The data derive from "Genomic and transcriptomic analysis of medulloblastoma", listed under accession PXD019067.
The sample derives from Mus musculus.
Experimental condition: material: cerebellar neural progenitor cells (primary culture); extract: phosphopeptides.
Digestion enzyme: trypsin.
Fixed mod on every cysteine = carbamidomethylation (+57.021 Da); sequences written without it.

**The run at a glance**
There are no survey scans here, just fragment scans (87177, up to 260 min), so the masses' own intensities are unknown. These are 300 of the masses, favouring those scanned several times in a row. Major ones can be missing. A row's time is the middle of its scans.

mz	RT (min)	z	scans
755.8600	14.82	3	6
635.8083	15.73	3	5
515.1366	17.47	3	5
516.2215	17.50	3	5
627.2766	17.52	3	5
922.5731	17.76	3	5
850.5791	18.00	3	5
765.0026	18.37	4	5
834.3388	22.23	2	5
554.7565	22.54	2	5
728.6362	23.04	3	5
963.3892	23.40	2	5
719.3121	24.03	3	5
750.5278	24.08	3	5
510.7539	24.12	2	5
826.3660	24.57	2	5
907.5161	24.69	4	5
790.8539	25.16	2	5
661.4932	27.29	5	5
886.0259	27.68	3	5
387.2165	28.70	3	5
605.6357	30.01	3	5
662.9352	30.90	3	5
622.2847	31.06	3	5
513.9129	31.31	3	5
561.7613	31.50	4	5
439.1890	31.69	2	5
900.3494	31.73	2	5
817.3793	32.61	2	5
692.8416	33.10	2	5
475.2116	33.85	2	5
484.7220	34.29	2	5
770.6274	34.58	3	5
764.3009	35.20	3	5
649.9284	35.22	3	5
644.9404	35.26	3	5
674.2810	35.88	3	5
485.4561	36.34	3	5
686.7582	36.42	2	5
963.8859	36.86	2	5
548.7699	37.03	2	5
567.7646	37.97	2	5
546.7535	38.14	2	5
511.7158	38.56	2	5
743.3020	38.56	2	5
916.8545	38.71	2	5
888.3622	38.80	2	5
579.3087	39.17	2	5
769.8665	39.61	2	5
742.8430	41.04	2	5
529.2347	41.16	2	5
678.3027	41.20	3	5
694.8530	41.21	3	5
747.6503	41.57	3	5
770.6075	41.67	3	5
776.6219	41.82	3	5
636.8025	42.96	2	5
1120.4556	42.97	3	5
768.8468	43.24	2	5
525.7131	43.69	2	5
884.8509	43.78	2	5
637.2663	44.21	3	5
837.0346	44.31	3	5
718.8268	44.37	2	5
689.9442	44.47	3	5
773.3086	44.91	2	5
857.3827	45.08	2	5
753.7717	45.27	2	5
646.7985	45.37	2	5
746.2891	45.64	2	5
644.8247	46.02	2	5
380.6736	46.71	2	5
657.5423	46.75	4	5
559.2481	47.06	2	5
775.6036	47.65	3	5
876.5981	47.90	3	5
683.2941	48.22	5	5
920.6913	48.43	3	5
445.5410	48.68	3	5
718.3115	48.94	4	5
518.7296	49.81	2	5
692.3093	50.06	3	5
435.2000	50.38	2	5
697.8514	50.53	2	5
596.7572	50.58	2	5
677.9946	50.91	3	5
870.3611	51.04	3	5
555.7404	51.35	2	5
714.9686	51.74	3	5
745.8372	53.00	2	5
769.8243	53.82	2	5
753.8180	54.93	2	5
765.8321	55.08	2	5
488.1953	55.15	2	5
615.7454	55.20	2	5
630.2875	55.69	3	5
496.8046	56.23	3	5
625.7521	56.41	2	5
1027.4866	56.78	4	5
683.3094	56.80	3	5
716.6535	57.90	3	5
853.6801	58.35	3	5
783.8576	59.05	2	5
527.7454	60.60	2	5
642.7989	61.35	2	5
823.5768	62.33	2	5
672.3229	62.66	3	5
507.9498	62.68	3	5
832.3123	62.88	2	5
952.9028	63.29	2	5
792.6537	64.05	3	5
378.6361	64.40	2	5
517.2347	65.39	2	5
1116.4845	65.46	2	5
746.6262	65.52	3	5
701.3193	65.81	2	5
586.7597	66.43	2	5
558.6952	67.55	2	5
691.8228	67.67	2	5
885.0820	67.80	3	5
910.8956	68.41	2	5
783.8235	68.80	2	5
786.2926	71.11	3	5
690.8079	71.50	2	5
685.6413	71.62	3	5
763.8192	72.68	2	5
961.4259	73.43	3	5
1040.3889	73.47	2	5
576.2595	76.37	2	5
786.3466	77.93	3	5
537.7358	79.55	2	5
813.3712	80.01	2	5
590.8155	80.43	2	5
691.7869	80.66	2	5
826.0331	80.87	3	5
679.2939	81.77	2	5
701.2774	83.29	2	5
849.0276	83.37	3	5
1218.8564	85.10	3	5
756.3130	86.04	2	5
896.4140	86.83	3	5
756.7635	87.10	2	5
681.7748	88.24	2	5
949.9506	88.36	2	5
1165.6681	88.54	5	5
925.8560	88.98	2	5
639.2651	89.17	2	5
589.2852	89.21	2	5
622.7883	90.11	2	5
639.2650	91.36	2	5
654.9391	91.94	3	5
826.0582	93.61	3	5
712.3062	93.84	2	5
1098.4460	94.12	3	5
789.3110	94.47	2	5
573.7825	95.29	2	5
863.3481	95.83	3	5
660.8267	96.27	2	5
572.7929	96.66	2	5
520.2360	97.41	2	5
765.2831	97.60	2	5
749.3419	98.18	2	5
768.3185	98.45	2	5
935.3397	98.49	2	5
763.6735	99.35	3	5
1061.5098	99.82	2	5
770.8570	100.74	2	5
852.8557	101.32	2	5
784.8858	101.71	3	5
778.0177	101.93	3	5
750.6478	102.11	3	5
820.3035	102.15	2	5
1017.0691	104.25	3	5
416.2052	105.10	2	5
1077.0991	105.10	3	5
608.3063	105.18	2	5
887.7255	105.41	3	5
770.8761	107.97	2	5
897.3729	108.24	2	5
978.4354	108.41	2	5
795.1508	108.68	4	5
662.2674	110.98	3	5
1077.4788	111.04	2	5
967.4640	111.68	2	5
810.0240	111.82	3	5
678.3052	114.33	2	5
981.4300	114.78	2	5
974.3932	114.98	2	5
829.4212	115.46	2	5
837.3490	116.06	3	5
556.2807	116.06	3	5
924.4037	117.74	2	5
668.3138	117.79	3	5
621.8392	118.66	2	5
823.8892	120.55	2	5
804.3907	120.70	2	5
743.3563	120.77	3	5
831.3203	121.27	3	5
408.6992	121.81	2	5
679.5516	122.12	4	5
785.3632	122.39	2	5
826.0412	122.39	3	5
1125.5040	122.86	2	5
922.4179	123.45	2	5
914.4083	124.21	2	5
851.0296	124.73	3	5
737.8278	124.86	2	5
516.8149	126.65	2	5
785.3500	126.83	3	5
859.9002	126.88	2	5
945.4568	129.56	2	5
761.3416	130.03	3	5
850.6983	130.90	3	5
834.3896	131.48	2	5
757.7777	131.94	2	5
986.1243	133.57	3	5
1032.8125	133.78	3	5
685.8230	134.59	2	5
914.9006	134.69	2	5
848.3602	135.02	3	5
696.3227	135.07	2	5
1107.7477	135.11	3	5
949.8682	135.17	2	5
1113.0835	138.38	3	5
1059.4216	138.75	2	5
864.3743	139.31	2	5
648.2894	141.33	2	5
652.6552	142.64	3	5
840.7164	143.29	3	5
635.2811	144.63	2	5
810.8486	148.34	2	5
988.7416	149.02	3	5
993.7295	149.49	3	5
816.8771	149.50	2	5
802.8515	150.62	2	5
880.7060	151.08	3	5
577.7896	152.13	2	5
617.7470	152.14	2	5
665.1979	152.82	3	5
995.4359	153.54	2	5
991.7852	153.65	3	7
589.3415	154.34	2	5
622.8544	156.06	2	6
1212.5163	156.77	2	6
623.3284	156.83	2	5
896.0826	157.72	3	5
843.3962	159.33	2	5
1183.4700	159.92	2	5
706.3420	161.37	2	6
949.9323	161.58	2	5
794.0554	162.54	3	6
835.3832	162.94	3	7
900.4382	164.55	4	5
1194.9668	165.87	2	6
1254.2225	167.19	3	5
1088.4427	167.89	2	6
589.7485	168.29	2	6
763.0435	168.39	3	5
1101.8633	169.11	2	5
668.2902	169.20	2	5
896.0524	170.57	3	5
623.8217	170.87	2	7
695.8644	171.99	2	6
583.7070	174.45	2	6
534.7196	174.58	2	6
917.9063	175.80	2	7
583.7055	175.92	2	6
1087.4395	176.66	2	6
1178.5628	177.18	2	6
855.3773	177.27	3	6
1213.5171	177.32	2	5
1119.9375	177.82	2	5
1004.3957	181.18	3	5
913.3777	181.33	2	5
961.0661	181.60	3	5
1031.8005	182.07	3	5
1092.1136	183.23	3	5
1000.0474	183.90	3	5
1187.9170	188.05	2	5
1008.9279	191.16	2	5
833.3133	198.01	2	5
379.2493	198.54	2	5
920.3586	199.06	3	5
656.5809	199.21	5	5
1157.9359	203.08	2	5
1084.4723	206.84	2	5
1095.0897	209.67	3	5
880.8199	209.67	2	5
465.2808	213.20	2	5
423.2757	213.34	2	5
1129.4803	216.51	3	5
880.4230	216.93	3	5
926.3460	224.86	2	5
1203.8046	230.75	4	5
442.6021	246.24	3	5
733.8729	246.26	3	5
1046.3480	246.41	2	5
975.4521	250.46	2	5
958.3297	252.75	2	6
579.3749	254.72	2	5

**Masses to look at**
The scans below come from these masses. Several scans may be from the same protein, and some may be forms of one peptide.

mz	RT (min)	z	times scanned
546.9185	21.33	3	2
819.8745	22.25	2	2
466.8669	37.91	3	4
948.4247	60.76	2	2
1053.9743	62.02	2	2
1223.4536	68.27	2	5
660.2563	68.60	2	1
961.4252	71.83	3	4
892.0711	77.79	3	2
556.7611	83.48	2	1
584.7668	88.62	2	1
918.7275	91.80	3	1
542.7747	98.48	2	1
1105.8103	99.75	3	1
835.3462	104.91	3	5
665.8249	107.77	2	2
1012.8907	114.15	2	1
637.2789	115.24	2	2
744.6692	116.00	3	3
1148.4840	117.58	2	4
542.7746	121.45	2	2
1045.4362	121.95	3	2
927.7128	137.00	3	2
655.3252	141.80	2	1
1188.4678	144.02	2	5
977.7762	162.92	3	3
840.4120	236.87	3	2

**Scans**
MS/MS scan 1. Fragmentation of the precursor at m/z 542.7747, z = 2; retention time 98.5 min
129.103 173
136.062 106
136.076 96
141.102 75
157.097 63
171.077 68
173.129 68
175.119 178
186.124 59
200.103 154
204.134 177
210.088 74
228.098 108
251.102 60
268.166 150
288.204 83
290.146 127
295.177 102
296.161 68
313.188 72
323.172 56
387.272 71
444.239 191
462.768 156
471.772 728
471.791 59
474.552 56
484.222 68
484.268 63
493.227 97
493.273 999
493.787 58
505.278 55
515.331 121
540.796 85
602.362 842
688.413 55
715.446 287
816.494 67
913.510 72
Peak labels: b2-H3PO4 = 171.077; y1 = 175.119; y2 = 288.204; y3 = 387.272; prec-H3PO4++ = 493.787; y4 = 515.331; y5 = 602.362; y6 = 715.446; y7 = 816.494
Suggested sequence: TS[+79.9663]TLSQVLR
Certainty: tentative, 55%
Runners-up: T[+79.9663]STLSQVLR (tentative, 45%)
Localization is not certain.
Protein: Protein FAM114A2 (Fam114a2, Q8VE88)

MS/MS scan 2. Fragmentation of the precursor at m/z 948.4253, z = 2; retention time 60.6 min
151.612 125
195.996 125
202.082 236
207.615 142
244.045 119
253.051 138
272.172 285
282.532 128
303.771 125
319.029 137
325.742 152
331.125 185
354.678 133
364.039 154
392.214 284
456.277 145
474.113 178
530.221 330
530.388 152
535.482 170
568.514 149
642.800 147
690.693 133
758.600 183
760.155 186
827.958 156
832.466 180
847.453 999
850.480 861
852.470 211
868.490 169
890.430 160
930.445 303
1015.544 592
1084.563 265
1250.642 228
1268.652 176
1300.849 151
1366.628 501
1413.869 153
Peak labels: b2 = 202.082; b3 = 331.125; y4 = 392.214; b5 = 530.221; y9 = 847.453; y11 = 1015.544; y12-H3PO4 = 1084.563; y14-H3PO4 = 1268.652; y14 = 1366.628
Suggested sequence: NSEQAPSS[+79.9663]PAPGTSLSASK
Certainty: good, 85%
Protein: DNA ligase 3 (Lig3, P97386)

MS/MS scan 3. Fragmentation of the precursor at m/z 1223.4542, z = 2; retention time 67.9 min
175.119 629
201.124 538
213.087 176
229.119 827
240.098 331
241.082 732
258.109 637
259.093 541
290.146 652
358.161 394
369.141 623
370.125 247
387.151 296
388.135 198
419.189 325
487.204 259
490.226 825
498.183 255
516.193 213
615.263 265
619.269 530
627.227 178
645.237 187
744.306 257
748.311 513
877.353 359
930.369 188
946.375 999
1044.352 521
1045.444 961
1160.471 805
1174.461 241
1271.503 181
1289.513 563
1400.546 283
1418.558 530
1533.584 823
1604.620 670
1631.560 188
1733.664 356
Peak labels: y1 = 175.119; a2 = 201.124; b2 = 229.119; EQ-H2O internal = 240.098; EE-H2O internal = 241.082; EQ internal = 258.109; EE internal = 259.093; y2 = 290.146; b3 = 358.161; EEQ-H2O internal = 369.141; EEE-H2O internal = 370.125; EEQ internal = 387.151; EEE internal = 388.135; y3 = 419.189; b4 = 487.204; y4 = 490.226; EEEQ internal = 516.193; b5 = 615.263; y5 = 619.269; b6 = 744.306; y6 = 748.311; y7 = 877.353; b8 = 930.369; y8-H3PO4 = 946.375; y8 = 1044.352; y9-H3PO4 = 1045.444; y10-H3PO4 = 1160.471; prec-H3PO4++ = 1174.461; y11-H3PO4 = 1289.513; y12-H3PO4 = 1418.558; y13-H3PO4 = 1533.584; y14-H3PO4 = 1604.620; y13 = 1631.560; y15-H3PO4 = 1733.664
Suggested sequence: VEEEQEADEEDVS[+79.9663]EEEAEDR
Certainty: firm, 99%
Protein: Thioredoxin-related transmembrane protein 1 (Tmx1, Q8VBT0)

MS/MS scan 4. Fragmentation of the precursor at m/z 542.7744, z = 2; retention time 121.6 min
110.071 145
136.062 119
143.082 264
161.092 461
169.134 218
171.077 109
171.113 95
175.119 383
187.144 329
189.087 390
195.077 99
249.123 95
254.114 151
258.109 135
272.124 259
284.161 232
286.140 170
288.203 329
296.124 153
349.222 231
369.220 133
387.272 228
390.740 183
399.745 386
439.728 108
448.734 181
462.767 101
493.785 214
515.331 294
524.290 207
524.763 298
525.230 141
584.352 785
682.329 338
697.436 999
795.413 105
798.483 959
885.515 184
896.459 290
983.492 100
Peak labels: a2 = 161.092; b2-H2O = 171.077; y1 = 175.119; b2 = 189.087; b3-H2O = 272.124; y2 = 288.203; y6-H3PO4++ = 349.222; y3 = 387.272; y7-H3PO4++ = 399.745; y7-H2O++ = 439.728; y7++ = 448.734; prec-H3PO4++ = 493.785; y4 = 515.331; y5-H3PO4 = 584.352; y5 = 682.329; y6-H3PO4 = 697.436; y6 = 795.413; y7-H3PO4 = 798.483; y8-H3PO4 = 885.515; y7 = 896.459; y8 = 983.492
Suggested sequence: TSTLS[+79.9663]QVLR
Certainty: firm, 99%
Protein: Protein FAM114A2 (Fam114a2, Q8VE88)

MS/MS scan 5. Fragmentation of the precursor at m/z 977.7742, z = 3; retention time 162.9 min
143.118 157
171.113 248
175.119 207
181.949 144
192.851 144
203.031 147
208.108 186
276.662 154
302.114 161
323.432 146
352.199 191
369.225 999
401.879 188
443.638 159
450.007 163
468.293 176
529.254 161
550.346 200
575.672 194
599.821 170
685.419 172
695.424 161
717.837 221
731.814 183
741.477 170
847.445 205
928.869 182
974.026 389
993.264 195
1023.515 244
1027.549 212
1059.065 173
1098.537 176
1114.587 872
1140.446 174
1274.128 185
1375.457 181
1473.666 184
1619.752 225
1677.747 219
Peak labels: none
Suggested sequence: unknown

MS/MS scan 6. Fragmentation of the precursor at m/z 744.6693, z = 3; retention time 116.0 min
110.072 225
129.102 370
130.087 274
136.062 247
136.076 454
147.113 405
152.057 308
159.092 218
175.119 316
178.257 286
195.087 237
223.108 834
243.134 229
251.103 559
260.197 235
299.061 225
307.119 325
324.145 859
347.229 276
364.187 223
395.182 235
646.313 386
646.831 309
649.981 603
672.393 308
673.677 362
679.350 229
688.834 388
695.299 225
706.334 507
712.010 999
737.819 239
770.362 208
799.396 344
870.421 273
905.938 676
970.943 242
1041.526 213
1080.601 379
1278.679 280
Peak labels: imm. H = 110.072; y1-H2O = 129.102; y1-NH3 = 130.087; imm. Y = 136.076; y1 = 147.113; imm. W = 159.092; y2 = 260.197; b2 = 324.145; y3 = 347.229; SLY internal = 364.187; b3 = 395.182; y6 = 672.393; y13-H3PO4++ = 688.834; prec-H3PO4+++ = 712.010; y13++ = 737.819; y14-H3PO4++ = 770.362; y16-H3PO4++ = 870.421; y17-H3PO4++ = 905.938
Suggested sequence: WHASLYPASGRS[+79.9663]S[+79.9663]PVESLK
Certainty: tentative, 45%
Runners-up: WHASLYPAS[+79.9663]GRSS[+79.9663]PVESLK (speculative, 35%); WHASLYPAS[+79.9663]GRS[+79.9663]SPVESLK (speculative, 10%)
Localization is not certain.
Protein: Eukaryotic translation initiation factor 4E transporter (Eif4enif1, Q9EST3)

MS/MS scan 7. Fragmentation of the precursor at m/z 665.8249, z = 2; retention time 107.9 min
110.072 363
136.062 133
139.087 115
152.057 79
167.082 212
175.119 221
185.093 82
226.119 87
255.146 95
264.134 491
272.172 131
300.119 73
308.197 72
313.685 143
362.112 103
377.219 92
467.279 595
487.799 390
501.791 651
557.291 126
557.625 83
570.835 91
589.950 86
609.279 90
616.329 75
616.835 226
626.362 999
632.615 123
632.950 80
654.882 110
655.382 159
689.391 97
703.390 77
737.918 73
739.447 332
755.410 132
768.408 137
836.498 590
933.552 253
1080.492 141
Peak labels: y1 = 175.119; y2-NH3 = 255.146; y2 = 272.172; b3-H3PO4 = 300.119; PPL internal = 308.197; y6++ = 313.685; S[+79.9663]PP internal = 362.112; y9++ = 467.279; y10-H3PO4++ = 501.791; prec-H3PO4++ = 616.835; y6 = 626.362; y7 = 739.447; y8 = 836.498; y9 = 933.552
Suggested sequence: TES[+79.9663]PPLPASVPR
Certainty: firm, 98%
Protein: ATP-dependent DNA helicase Q5 (Recql5, Q8VID5)

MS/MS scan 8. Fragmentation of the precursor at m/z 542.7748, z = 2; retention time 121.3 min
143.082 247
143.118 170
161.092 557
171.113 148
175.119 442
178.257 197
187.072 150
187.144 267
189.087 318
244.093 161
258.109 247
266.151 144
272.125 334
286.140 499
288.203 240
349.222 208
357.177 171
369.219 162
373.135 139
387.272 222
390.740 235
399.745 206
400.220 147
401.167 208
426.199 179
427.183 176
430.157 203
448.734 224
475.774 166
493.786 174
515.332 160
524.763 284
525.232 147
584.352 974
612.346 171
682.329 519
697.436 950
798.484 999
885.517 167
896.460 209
Same precursor as scan 4 and at about the same time. Shared peaks include scan 4's b2, y1, y2, y3, y4, y5, y7 and y7++.
Peak labels: a2 = 161.092; y1 = 175.119; b2 = 189.087; b3-H2O = 272.125; y2 = 288.203; y6-H3PO4++ = 349.222; y3 = 387.272; y7-H3PO4++ = 399.745; y7++ = 448.734; prec-H3PO4++ = 493.786; y4 = 515.332; y5-H3PO4 = 584.352; y5 = 682.329; y6-H3PO4 = 697.436; y7-H3PO4 = 798.484; y8-H3PO4 = 885.517; y7 = 896.460
Suggested sequence: TSTLS[+79.9663]QVLR
Certainty: firm, 99%
Protein: Protein FAM114A2 (Fam114a2, Q8VE88)

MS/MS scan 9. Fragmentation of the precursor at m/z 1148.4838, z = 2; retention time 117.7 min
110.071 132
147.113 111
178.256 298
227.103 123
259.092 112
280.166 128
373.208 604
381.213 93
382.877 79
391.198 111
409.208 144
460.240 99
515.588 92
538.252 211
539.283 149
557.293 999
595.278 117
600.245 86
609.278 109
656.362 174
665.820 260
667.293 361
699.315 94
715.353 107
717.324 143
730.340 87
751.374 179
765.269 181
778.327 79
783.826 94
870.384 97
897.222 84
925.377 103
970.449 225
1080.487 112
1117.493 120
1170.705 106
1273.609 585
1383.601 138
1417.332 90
Peak labels: y1 = 147.113; EP internal = 227.103; b2 = 259.092; y3 = 373.208; VPSP internal = 381.213; y4 = 460.240; b5-H3PO4 = 538.252; y5-H2O = 539.283; y5 = 557.293; y6 = 656.362; b6-H3PO4 = 667.293; b6 = 765.269; b8-H3PO4 = 925.377; y18-H3PO4++ = 970.449; y12 = 1273.609
Suggested sequence: EEPLS[+79.9663]EEEPCTSTAVPSPEK
Certainty: good, 90%
Protein: Nucleolar protein 58 (Nop58, Q6DFW4)

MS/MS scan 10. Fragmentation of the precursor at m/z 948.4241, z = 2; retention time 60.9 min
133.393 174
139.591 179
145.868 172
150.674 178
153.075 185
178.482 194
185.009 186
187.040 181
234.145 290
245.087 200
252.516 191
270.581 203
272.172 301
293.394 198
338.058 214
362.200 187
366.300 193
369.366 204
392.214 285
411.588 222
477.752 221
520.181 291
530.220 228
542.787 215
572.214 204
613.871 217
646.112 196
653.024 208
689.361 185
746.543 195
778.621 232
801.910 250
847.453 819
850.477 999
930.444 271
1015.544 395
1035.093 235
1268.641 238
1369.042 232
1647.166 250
Same precursor as scan 2 and at about the same time. Shared peaks include scan 2's b5, y4, y9 and y11.
Peak labels: y2 = 234.145; y4 = 392.214; PSS[+79.9663]PA internal = 520.181; b5 = 530.220; y12-H3PO4++ = 542.787; y9 = 847.453; y11 = 1015.544; y14-H3PO4 = 1268.641
Suggested sequence: NSEQAPSS[+79.9663]PAPGTSLSASK
Certainty: fair, 75%
Runners-up: NSEQAPS[+79.9663]SPAPGTSLSASK (speculative, 10%)
Localization is not certain.
Protein: DNA ligase 3 (Lig3, P97386)

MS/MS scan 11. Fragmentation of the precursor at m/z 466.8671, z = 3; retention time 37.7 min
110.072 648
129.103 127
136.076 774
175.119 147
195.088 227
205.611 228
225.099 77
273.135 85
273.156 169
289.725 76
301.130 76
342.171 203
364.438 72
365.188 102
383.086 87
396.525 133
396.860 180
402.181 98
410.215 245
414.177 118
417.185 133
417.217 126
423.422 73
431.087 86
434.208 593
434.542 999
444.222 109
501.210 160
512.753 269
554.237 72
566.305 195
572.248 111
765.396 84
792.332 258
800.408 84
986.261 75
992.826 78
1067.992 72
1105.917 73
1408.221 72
Peak labels: imm. H = 110.072; y1-H2O = 129.103; imm. Y = 136.076; HG internal = 195.088; y4-H3PO4++ = 205.611; HS internal = 225.099; YH-CO internal = 273.135; y3-H3PO4 = 273.156; YH internal = 301.130; y7-H3PO4++ = 365.188; y4-H3PO4 = 410.215; b3 = 414.177; prec-H3PO4+++ = 434.208; y9-H3PO4++ = 444.222; b4 = 501.210; y10-H3PO4++ = 512.753; b5-H2O = 554.237; y6-H3PO4 = 566.305; b5 = 572.248; b7 = 792.332; y8-H3PO4 = 800.408
Suggested sequence: [+42.0106]-AYHSAYGVHGS[+79.9663]K
Certainty: firm, 99%
Protein: Protein YIF1A (Yif1a, Q91XB7)

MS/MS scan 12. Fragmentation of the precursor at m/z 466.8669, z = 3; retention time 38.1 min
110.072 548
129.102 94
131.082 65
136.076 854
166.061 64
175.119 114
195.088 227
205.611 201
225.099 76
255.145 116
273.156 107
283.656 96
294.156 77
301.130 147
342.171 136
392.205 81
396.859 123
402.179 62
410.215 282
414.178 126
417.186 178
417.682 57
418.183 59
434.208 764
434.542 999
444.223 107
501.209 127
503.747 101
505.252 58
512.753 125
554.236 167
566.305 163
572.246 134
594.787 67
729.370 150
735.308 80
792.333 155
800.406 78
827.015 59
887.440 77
Same precursor as scan 11 and at about the same time. Shared peaks include scan 11's b3, b4, b5 and b7.
Peak labels: imm. H = 110.072; y1-H2O = 129.102; imm. Y = 136.076; HG internal = 195.088; y4-H3PO4++ = 205.611; HS internal = 225.099; y5-H3PO4++ = 255.145; y3-H3PO4 = 273.156; y6-H3PO4++ = 283.656; GVH internal = 294.156; YH internal = 301.130; y4-H3PO4 = 410.215; b3 = 414.178; prec-H3PO4+++ = 434.208; prec-H3PO4+++ iso1 = 434.542; y9-H3PO4++ = 444.223; b4 = 501.209; y10-H3PO4++ = 512.753; b5-H2O = 554.236; y6-H3PO4 = 566.305; b5 = 572.246; y7-H3PO4 = 729.370; b6 = 735.308; b7 = 792.333; y8-H3PO4 = 800.406; y9-H3PO4 = 887.440
Suggested sequence: [+42.0106]-AYHSAYGVHGS[+79.9663]K
Certainty: firm, 99%
Protein: Protein YIF1A (Yif1a, Q91XB7)

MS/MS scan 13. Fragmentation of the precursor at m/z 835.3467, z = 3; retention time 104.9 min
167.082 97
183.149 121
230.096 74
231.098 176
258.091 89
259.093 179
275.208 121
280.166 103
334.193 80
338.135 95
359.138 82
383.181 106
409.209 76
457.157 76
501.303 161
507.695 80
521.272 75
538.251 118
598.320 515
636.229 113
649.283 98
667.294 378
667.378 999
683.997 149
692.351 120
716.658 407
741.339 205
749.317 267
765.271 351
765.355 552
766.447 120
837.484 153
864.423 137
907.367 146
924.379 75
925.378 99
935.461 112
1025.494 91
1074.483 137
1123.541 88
Compared with scan 9, this peptide measures about 208.07 Da heavier. Recurring here: that scan's b2 and b6. Moved by the same mass: scan 9's y5 to 765.355 (y6 here), y6 to 864.423 (y7 here).
Peak labels: PC-CO internal = 230.096; a2 = 231.098; PC internal = 258.091; b2 = 259.093; y2 = 275.208; y6-H3PO4++ = 334.193; b3-H2O = 338.135; PCT internal = 359.138; y6++ = 383.181; y4 = 501.303; b5-H3PO4 = 538.251; b5 = 636.229; b6-H3PO4 = 667.294; y6-H3PO4 = 667.378; y13-H3PO4++ = 692.351; y13++ = 741.339; y19+++ = 749.317; b6 = 765.271; y6 = 765.355; y7-H3PO4 = 766.447; y8-H3PO4 = 837.484; y7 = 864.423; b8-H3PO4 = 925.378; y8 = 935.461; y19-H3PO4++ = 1074.483; y10 = 1123.541
Suggested sequence: EEPLS[+79.9663]EEEPCTSTAVPS[+79.9663]PEKK
Certainty: firm, 99%
Protein: Nucleolar protein 58 (Nop58, Q6DFW4)

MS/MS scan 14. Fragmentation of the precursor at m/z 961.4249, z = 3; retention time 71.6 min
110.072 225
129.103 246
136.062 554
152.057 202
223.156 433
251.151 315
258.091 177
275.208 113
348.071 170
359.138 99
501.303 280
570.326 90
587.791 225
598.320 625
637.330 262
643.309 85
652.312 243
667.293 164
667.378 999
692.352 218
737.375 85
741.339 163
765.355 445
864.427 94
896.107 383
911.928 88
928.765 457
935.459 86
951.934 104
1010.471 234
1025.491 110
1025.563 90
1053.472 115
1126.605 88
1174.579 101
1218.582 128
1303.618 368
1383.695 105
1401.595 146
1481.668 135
Compared with scan 13, this peptide measures about 378.23 Da heavier. Recurring here: that scan's y2, y4, y6, y7, y8 and y13++. Moved by the same mass: that scan's b2 to 637.330 (b5 here).
Peak labels: imm. H = 110.072; y1-H2O = 129.103; a2 = 223.156; b2 = 251.151; PC internal = 258.091; y2 = 275.208; PCT internal = 359.138; y4 = 501.303; y5-H3PO4 = 570.326; b10-H3PO4++ = 587.791; b5 = 637.330; b11-H3PO4++ = 652.312; y6-H3PO4 = 667.378; y13-H3PO4++ = 692.352; y13++ = 741.339; y6 = 765.355; y7 = 864.427; prec-H3PO4+++ = 928.765; y8 = 935.459; b18-H3PO4++ = 1010.471; y10-H3PO4 = 1025.563; y11-H3PO4 = 1126.605; b10-H3PO4 = 1174.579; b11-H3PO4 = 1303.618; y13-H3PO4 = 1383.695; b11 = 1401.595; y13 = 1481.668
Suggested sequence: HIKEEPLS[+79.9663]EEEPCTSTAVPS[+79.9663]PEKK
Certainty: firm, 99%
Protein: Nucleolar protein 58 (Nop58, Q6DFW4)

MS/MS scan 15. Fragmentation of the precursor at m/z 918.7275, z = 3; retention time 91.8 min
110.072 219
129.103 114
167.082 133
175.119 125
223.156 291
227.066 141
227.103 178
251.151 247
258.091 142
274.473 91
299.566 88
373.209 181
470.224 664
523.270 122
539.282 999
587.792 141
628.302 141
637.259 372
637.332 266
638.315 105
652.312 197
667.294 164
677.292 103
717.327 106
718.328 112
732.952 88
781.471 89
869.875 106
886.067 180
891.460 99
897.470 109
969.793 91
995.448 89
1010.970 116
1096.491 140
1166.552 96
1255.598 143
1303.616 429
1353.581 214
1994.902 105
Relative to scan 14, this peptide measures about 128.09 Da lighter. The peaks in common include that scan's b2 and b5. Shifted by that mass, divided by the ion's charge: that scan's y4 to 373.209 (y3 here), y6 to 637.259 (y5 here), y13 to 1353.581 (y12 here), y13++ to 677.292 (y12++ here).
Peak labels: imm. H = 110.072; y1-H2O = 129.103; a2 = 223.156; EP internal = 227.103; b2 = 251.151; PC internal = 258.091; y3 = 373.209; b9-H3PO4++ = 523.270; y5-H3PO4 = 539.282; b10-H3PO4++ = 587.792; y12-H3PO4++ = 628.302; y5 = 637.259; b5 = 637.332; b11-H3PO4++ = 652.312; y12++ = 677.292; prec-H3PO4+++ = 886.067; y9-H3PO4 = 897.470; y9 = 995.448; y10 = 1096.491; y12-H3PO4 = 1255.598; b11-H3PO4 = 1303.616; y12 = 1353.581
Suggested sequence: HIKEEPLS[+79.9663]EEEPCTSTAVPS[+79.9663]PEK
Certainty: good, 90%
Protein: Nucleolar protein 58 (Nop58, Q6DFW4)

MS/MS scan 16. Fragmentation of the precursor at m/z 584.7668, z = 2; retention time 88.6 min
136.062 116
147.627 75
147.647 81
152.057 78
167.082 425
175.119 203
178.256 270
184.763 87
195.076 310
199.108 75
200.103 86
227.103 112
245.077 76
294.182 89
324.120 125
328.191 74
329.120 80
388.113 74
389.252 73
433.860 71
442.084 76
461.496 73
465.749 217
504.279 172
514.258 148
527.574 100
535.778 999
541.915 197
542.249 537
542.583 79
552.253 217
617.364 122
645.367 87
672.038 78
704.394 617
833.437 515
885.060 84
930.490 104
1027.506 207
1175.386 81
Peak labels: y1 = 175.119; PE-CO internal = 199.108; PE internal = 227.103; y3 = 389.252; y8++ = 465.749; y4 = 504.279; prec-H3PO4++ = 535.778; PESLD internal = 542.249; y5 = 617.364; y6 = 704.394; y7 = 833.437; y8 = 930.490
Suggested sequence: AS[+79.9663]PESLDLTR
Certainty: firm, 99%
Protein: Prospero homeobox protein 1 (Prox1, P48437)

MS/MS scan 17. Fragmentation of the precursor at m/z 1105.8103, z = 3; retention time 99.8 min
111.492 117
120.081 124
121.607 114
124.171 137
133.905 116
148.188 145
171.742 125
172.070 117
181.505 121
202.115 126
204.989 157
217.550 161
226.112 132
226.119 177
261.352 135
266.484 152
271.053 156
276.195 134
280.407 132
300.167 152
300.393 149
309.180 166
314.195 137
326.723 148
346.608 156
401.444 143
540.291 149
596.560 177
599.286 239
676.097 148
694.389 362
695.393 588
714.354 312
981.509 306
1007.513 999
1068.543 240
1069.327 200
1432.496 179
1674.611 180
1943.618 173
Peak labels: imm. F = 120.081; y4 = 540.291; b5 = 599.286; y6 = 714.354; y9 = 981.509; y10 = 1068.543
Suggested sequence: IPQMESS[+79.9663]PNSSSQDFSTSQESPAVSSHEVR
Certainty: speculative, 15%
Runners-up: IPQMESSPNSSSQDFSTS[+79.9663]QESPAVSSHEVR (speculative, 10%); IPQMESSPNSSSQDFS[+79.9663]TSQESPAVSSHEVR (speculative, 10%); IPQMESSPNSSSQDFST[+79.9663]SQESPAVSSHEVR (speculative, 5%)
Localization is not certain.
Protein: Ubiquitin carboxyl-terminal hydrolase 28 (Usp28, Q5I043), if the peptide is right

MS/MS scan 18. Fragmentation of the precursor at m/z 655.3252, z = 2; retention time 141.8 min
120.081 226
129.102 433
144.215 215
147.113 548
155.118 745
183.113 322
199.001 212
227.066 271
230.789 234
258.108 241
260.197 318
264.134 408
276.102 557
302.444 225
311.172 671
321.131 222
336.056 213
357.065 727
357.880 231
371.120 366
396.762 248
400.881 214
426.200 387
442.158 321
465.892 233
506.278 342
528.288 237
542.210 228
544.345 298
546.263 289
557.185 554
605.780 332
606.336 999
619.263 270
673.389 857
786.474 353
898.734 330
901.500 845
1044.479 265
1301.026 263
Peak labels: y1-H2O = 129.102; y1 = 147.113; b2-H3PO4 = 183.113; y2 = 260.197; b3-H3PO4 = 311.172; b4-H3PO4 = 426.200; y9-H2O++ = 506.278; y5 = 544.345; prec-H3PO4++ = 606.336; y6 = 673.389; y7 = 786.474; y8 = 901.500
Suggested sequence: S[+79.9663]IQDIENVALK
Certainty: firm, 99%
Protein: Calcitonin gene-related peptide type 1 receptor (Calcrl, Q9R1W5)

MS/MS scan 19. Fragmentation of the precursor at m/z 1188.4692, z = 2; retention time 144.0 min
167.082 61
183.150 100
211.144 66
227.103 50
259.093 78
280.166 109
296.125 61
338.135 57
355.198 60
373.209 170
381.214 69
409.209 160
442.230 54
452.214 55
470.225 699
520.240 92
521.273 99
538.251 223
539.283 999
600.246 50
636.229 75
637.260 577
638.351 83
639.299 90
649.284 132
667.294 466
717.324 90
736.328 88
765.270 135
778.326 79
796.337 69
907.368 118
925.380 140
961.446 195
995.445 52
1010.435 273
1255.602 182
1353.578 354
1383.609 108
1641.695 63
Against scan 9, the neutral mass is about 79.97 Da heavier. The peaks in common include scan 9's b2, b6 and y3. Moved by the same mass: that scan's y5 to 637.260, y6 to 736.328, y12 to 1353.578.
Peak labels: PL-CO internal = 183.150; PL internal = 211.144; EP internal = 227.103; b2 = 259.093; b3-H2O = 338.135; y3-H2O = 355.198; y3 = 373.209; y4-H3PO4 = 442.230; b5-H3PO4 = 538.251; y5-H3PO4 = 539.283; b5 = 636.229; y5 = 637.260; y6-H3PO4 = 638.351; b6-H3PO4 = 667.294; y6 = 736.328; b6 = 765.270; b7-H3PO4 = 796.337; b8-H3PO4 = 925.380; y9 = 995.445; y18-H3PO4++ = 1010.435; y12-H3PO4 = 1255.602; y12 = 1353.578; b15-H3PO4 = 1641.695
Suggested sequence: EEPLS[+79.9663]EEEPCTSTAVPS[+79.9663]PEK
Certainty: firm, 99%
Protein: Nucleolar protein 58 (Nop58, Q6DFW4)

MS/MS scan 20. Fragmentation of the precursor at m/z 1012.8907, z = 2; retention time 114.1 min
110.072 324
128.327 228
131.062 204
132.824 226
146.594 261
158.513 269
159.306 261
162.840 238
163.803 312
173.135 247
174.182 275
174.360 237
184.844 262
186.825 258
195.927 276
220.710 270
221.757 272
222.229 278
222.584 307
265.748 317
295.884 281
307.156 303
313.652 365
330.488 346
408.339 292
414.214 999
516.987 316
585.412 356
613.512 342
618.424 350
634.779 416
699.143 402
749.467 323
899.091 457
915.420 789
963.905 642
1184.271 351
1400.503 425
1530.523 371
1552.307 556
Peak labels: none
Suggested sequence: unassigned

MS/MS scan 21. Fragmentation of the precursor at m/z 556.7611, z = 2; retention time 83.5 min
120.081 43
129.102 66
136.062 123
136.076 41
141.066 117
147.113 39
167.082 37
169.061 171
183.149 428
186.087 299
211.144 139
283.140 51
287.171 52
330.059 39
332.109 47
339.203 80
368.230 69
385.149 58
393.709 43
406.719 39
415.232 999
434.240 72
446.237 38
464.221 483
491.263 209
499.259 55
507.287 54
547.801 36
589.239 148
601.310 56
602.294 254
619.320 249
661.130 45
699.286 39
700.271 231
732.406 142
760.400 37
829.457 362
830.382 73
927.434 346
Peak labels: imm. F = 120.081; y1-H2O = 129.102; y1 = 147.113; b2-NH3 = 169.061; PI-CO internal = 183.149; b2 = 186.087; PI internal = 211.144; b3 = 283.140; y3-H3PO4 = 287.171; PIQ internal = 339.203; y3 = 385.149; y8-H3PO4++ = 415.232; y4-H3PO4 = 434.240; IQGF internal = 446.237; y8++ = 464.221; y5-H3PO4 = 491.263; y5 = 589.239; y6-H3PO4 = 619.320; y6-H2O = 699.286; y6-NH3 = 700.271; y7-H3PO4 = 732.406; y8-H3PO4 = 829.457; y7 = 830.382; y8 = 927.434
Suggested sequence: ANPIQGFS[+79.9663]AK
Certainty: firm, 99%
Protein: Cytochrome c oxidase subunit 4 isoform 1, mitochondrial (Cox4i1, P19783)

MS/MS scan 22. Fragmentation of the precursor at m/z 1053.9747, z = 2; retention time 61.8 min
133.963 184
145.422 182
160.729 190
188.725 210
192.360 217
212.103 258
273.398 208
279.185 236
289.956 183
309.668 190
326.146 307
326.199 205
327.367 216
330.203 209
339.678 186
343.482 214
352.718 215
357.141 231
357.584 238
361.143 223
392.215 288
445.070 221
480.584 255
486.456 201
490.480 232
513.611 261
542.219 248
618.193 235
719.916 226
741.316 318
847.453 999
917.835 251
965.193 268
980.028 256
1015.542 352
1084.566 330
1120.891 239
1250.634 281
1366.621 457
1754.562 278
Relative to scan 2, the neutral mass is about 211.10 Da heavier. Shared peaks include scan 2's y4, y9, y11 and y14. Shifted by that mass: scan 2's b3 to 542.219 (b5 here), b5 to 741.316 (b7 here).
Peak labels: b2 = 212.103; b3 = 326.146; y4 = 392.215; b5 = 542.219; b7 = 741.316; y9 = 847.453; y11 = 1015.542; y12-H3PO4 = 1084.566; y14 = 1366.621
Suggested sequence: PNNSEQAPSS[+79.9663]PAPGTSLSASK
Certainty: good, 85%
Protein: DNA ligase 3 (Lig3, P97386)

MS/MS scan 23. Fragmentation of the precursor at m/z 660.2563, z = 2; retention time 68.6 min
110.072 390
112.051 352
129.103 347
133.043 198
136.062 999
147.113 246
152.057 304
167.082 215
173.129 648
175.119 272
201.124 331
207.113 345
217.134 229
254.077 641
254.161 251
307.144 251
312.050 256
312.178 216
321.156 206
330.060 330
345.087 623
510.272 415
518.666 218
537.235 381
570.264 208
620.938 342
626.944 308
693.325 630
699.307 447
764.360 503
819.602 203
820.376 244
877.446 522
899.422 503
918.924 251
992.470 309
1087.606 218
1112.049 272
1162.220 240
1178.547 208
Peak labels: y1-H2O = 129.103; imm. C(cam) = 133.043; y1 = 147.113; y2 = 307.144; b3-H3PO4 = 345.087; y4 = 537.235; y6 = 693.325; y7 = 764.360; y8 = 877.446; y9 = 992.470
Suggested sequence: S[+79.9663]CDLAGVETCK
Certainty: firm, 99%
Protein: Leucine carboxyl methyltransferase 1 (Lcmt1, A2RTH5)

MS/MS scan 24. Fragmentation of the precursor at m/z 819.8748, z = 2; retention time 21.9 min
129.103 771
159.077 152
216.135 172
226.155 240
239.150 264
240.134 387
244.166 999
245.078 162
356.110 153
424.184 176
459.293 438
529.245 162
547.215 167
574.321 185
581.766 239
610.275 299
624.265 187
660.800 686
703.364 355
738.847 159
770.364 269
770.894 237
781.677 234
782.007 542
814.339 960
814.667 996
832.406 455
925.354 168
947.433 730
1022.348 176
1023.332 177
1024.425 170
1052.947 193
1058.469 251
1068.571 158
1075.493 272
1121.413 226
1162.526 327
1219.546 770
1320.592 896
Peak labels: y1-H2O = 129.103; prec-H3PO4++ = 770.894; y10-H3PO4 = 1068.571; b10-H2O = 1121.413
Suggested sequence: SEQQAEALDS[+79.9663]PQKK
Certainty: tentative, 55%
Protein: Leucine-rich repeat flightless-interacting protein 1 (Lrrfip1, Q3UZ39), if the peptide is right

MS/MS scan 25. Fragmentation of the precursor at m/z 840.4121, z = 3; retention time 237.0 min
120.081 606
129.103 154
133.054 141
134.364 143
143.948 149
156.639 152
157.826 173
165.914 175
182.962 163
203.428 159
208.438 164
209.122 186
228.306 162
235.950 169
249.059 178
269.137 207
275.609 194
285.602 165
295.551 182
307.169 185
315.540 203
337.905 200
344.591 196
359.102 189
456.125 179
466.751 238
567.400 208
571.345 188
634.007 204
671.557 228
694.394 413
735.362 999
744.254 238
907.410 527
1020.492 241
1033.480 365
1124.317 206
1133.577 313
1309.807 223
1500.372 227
Peak labels: imm. F = 120.081; b7-H3PO4 = 694.394; y6 = 735.362; y8 = 907.410; y9 = 1020.492; b10 = 1033.480; y10 = 1133.577
Suggested sequence: IPS[+79.9663]PIGFPSGPQQLLGDPFQGMR
Certainty: good, 85%
Runners-up: IPSPIGFPS[+79.9663]GPQQLLGDPFQGMR (speculative, 5%)
Localization is not certain.
Protein: Eukaryotic translation initiation factor 4E transporter (Eif4enif1, Q9EST3)

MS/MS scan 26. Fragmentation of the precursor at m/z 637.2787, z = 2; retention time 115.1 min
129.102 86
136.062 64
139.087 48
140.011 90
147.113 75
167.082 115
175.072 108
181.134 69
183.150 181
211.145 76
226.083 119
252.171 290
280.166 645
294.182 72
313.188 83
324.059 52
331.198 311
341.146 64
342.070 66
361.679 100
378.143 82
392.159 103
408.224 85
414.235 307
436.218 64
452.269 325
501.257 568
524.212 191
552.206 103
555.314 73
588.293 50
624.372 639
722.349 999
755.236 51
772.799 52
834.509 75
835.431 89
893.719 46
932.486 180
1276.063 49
Peak labels: y1-H2O = 129.102; y1 = 147.113; b2 = 175.072; PI-CO internal = 183.150; PI internal = 211.145; y3-H2O = 313.188; b3-H2O = 324.059; y3 = 331.198; b4-H3PO4 = 341.146; b3 = 342.070; y6++ = 361.679; S[+79.9663]PI internal = 378.143; PLT[+79.9663] internal = 392.159; y4-H3PO4 = 414.235; y9-H3PO4++ = 501.257; a5 = 524.212; b5 = 552.206; prec-H3PO4++ = 588.293; y6-H3PO4 = 624.372; y6 = 722.349; y8-H3PO4 = 834.509; y7 = 835.431; y8 = 932.486
Suggested sequence: SSS[+79.9663]PIPLT[+79.9663]PSK
Certainty: good, 95%
Protein: MSL complex subunit 3 (Msl3, Q9WVG9)

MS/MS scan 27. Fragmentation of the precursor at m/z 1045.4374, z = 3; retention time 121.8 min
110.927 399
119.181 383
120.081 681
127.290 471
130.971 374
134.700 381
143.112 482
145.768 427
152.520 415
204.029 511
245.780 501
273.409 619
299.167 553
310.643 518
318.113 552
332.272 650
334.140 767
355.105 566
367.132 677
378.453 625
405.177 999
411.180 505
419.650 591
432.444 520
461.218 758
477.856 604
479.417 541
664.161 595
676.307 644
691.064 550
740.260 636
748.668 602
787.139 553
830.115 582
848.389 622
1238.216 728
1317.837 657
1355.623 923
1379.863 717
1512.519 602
Peak labels: imm. F = 120.081; b3 = 334.140; b4 = 405.177; y4 = 461.218; y7 = 676.307; y9 = 848.389
Suggested sequence: ADFAVVAGDEAS[+79.9663]PTTGGSSGENEGTAGSAGPCK
Certainty: speculative, 30%
Runners-up: ADFAVVAGDEASPTTGGSS[+79.9663]GENEGTAGSAGPCK (speculative, 10%); ADFAVVAGDEASPTTGGS[+79.9663]SGENEGTAGSAGPCK (speculative, 10%)
Localization is not certain.
Protein: DNA ligase 3 (Lig3, P97386), if the peptide is right

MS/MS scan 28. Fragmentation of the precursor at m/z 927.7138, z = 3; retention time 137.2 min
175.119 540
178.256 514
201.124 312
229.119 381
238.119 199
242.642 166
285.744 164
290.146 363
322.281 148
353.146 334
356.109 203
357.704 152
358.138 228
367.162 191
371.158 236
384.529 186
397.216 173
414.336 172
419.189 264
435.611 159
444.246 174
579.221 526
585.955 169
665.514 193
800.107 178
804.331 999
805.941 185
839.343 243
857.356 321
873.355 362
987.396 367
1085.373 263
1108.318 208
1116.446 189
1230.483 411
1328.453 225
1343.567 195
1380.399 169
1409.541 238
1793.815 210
Peak labels: y1 = 175.119; a2 = 201.124; b2 = 229.119; y2 = 290.146; DQN internal = 358.138; DGPT internal = 371.158; y3 = 419.189; y4 = 579.221; y6 = 804.331; b8-H2O = 839.343; b8 = 857.356; y7-H3PO4 = 873.355; y8-H3PO4 = 987.396; y8 = 1085.373; y10-H3PO4 = 1230.483; y10 = 1328.453; y11-H3PO4 = 1343.567
Suggested sequence: VEEDGPTEGPTDILDQNS[+79.9663]PQCEDR
Certainty: good, 90%
Protein: Leucine-rich repeat flightless-interacting protein 1 (Lrrfip1, Q3UZ39)

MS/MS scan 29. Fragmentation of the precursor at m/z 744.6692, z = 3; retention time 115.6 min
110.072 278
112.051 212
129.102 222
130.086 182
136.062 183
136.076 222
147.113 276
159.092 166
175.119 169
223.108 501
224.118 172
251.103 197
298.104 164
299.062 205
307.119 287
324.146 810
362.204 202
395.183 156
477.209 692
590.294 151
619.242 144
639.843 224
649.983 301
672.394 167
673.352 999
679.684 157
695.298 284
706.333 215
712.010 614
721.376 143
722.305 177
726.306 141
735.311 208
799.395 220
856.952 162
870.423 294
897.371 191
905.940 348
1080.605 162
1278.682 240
Peak labels: imm. H = 110.072; y1-H2O = 129.102; y1-NH3 = 130.086; imm. Y = 136.076; y1 = 147.113; imm. W = 159.092; b2 = 324.146; b3 = 395.183; y6 = 672.394; prec-H3PO4+++ = 712.010; y16-H3PO4++ = 870.423; y17-H3PO4++ = 905.940
Suggested sequence: WHASLYPASGRS[+79.9663]S[+79.9663]PVESLK
Certainty: speculative, 15%
Runners-up: WHASLYPAS[+79.9663]GRSS[+79.9663]PVESLK (speculative, 10%); WHASLY[+79.9663]PASGRSS[+79.9663]PVESLK (speculative, 10%); WHAS[+79.9663]LYPASGRSS[+79.9663]PVESLK (speculative, 5%)
Localization is not certain.
Protein: Eukaryotic translation initiation factor 4E transporter (Eif4enif1, Q9EST3), if the peptide is right

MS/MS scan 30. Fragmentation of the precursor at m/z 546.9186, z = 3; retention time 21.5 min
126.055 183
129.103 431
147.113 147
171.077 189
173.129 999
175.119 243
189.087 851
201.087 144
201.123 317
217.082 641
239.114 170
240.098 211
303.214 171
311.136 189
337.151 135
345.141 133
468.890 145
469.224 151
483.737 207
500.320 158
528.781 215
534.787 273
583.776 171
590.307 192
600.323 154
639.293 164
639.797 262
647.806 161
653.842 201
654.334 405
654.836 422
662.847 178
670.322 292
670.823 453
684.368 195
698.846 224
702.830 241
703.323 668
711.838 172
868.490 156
Peak labels: y1-H2O = 129.103; y1 = 147.113; a2 = 189.087; AE internal = 201.087; b2 = 217.082; b3 = 345.141; y8++ = 483.737; y4 = 500.320; y10-H3PO4++ = 534.787; y10++ = 583.776; y11-NH3++ = 639.293; y11++ = 647.806; y12-H3PO4++ = 662.847; y6-H3PO4 = 684.368; y12-H2O++ = 702.830; y12-NH3++ = 703.323; y12++ = 711.838; y8-H3PO4 = 868.490
Suggested sequence: SEQQAEALDS[+79.9663]PQKK
Certainty: firm, 99%
Protein: Leucine-rich repeat flightless-interacting protein 1 (Lrrfip1, Q3UZ39)

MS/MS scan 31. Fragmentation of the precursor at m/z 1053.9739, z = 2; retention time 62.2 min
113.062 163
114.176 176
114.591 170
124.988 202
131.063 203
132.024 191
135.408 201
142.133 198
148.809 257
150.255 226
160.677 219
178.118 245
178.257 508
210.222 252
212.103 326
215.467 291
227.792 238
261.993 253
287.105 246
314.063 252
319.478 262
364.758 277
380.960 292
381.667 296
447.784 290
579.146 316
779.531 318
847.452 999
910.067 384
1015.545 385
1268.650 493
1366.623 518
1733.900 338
Same precursor as scan 22 and at about the same time. Recurring here: that scan's b2, y9, y11 and y14.
Peak labels: b2 = 212.103; y9 = 847.452; y11 = 1015.545; y14-H3PO4 = 1268.650; y14 = 1366.623
Suggested sequence: PNNSEQAPSS[+79.9663]PAPGTSLSASK
Certainty: tentative, 55%
Runners-up: PNNSEQAPS[+79.9663]SPAPGTSLSASK (speculative, 5%)
Localization is not certain.
Protein: DNA ligase 3 (Lig3, P97386), if the peptide is right

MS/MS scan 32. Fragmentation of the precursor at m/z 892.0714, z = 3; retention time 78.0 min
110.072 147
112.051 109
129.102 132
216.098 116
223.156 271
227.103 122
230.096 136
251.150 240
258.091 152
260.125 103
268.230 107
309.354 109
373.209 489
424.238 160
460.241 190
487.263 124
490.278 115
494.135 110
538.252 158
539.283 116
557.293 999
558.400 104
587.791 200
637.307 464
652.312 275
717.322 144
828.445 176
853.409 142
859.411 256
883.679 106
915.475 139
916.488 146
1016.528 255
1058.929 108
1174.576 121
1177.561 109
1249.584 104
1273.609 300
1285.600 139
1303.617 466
Compared with scan 15, this peptide measures about 79.97 Da lighter. The peaks in common include that scan's b2 and y3. Shifted by that mass, divided by the ion's charge: scan 15's y5 to 557.293, y9 to 915.475, y10 to 1016.528, y12 to 1273.609, y12++ to 637.307.
Peak labels: imm. H = 110.072; y1-H2O = 129.102; a2 = 223.156; EP internal = 227.103; PC-CO internal = 230.096; b2 = 251.150; PC internal = 258.091; STA internal = 260.125; y3 = 373.209; b7++ = 424.238; y4 = 460.241; b4-H2O = 490.278; y5-H2O = 539.283; y5 = 557.293; b10-H3PO4++ = 587.791; y12++ = 637.307; b11-H3PO4++ = 652.312; y8 = 828.445; prec-H3PO4+++ = 859.411; y9 = 915.475; b8-H3PO4 = 916.488; y10 = 1016.528; b10-H3PO4 = 1174.576; y12 = 1273.609; b11-H3PO4 = 1303.617
Suggested sequence: HIKEEPLS[+79.9663]EEEPCTSTAVPSPEK
Certainty: firm, 99%
Protein: Nucleolar protein 58 (Nop58, Q6DFW4)

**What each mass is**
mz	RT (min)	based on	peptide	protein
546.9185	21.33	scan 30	SEQQAEALDS[+79.9663]PQKK	Lrrfip1
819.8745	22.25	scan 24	SEQQAEALDS[+79.9663]PQKK (uncertain)	Lrrfip1, if the peptide is right
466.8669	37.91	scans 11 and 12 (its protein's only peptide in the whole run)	[+42.0106]-AYHSAYGVHGS[+79.9663]K	Yif1a (rests on one peptide)
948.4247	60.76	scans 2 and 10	NSEQAPSS[+79.9663]PAPGTSLSASK	Lig3
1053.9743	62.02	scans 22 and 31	PNNSEQAPSS[+79.9663]PAPGTSLSASK	Lig3
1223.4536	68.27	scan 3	VEEEQEADEEDVS[+79.9663]EEEAEDR	Tmx1
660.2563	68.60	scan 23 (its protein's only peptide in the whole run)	S[+79.9663]CDLAGVETCK	Lcmt1 (rests on one peptide)
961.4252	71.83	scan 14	HIKEEPLS[+79.9663]EEEPCTSTAVPS[+79.9663]PEKK	Nop58
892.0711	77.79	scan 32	HIKEEPLS[+79.9663]EEEPCTSTAVPSPEK	Nop58
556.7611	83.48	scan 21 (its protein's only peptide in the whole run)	ANPIQGFS[+79.9663]AK	Cox4i1 (rests on one peptide)
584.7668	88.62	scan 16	AS[+79.9663]PESLDLTR	Prox1
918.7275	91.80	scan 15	HIKEEPLS[+79.9663]EEEPCTSTAVPS[+79.9663]PEK	Nop58
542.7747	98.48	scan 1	TS[+79.9663]TLSQVLR (site uncertain)	Fam114a2
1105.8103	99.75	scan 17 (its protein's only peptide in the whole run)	IPQMESS[+79.9663]PNSSSQDFSTSQESPAVSSHEVR (only a guess)	Usp28, if the peptide is right (rests on one peptide)
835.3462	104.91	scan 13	EEPLS[+79.9663]EEEPCTSTAVPS[+79.9663]PEKK	Nop58
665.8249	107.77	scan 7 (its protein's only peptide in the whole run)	TES[+79.9663]PPLPASVPR	Recql5 (rests on one peptide)
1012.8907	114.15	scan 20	not assigned	-
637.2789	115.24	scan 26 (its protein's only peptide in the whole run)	SSS[+79.9663]PIPLT[+79.9663]PSK	Msl3 (rests on one peptide)
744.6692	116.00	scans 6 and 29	WHASLYPASGRS[+79.9663]S[+79.9663]PVESLK (site uncertain)	Eif4enif1
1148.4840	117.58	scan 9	EEPLS[+79.9663]EEEPCTSTAVPSPEK	Nop58
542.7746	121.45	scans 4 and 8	TSTLS[+79.9663]QVLR	Fam114a2
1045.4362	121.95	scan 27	ADFAVVAGDEAS[+79.9663]PTTGGSSGENEGTAGSAGPCK (only a guess)	Lig3, if the peptide is right
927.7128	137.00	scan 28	VEEDGPTEGPTDILDQNS[+79.9663]PQCEDR	Lrrfip1
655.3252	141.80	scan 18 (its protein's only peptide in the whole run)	S[+79.9663]IQDIENVALK	Calcrl (rests on one peptide)
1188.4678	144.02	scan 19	EEPLS[+79.9663]EEEPCTSTAVPS[+79.9663]PEK	Nop58
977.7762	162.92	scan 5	not assigned	-
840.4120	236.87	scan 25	IPS[+79.9663]PIGFPSGPQQLLGDPFQGMR (site uncertain)	Eif4enif1

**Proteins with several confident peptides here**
- Scans 2, 10 and 22: 2 peptides of DNA ligase 3 (Lig3, P97386). These scans cover residues 235-255 of its 1015 residues. Scans 27 and 31 may belong here too.
- Scans 6 and 25: 2 peptides of Eukaryotic translation initiation factor 4E transporter (Eif4enif1, Q9EST3). These scans cover residues 65-83 and 584-606 of its 983 residues. Scan 29 may belong here too.
- Scans 9, 13, 14, 15, 19 and 32: 4 peptides of Nucleolar protein 58 (Nop58, Q6DFW4). These scans cover residues 502-525 of its 536 residues.
- Scans 28 and 30: 2 peptides of Leucine-rich repeat flightless-interacting protein 1 (Lrrfip1, Q3UZ39). These scans cover residues 538-551 and 632-655 of its 729 residues. Scan 24 may belong here too.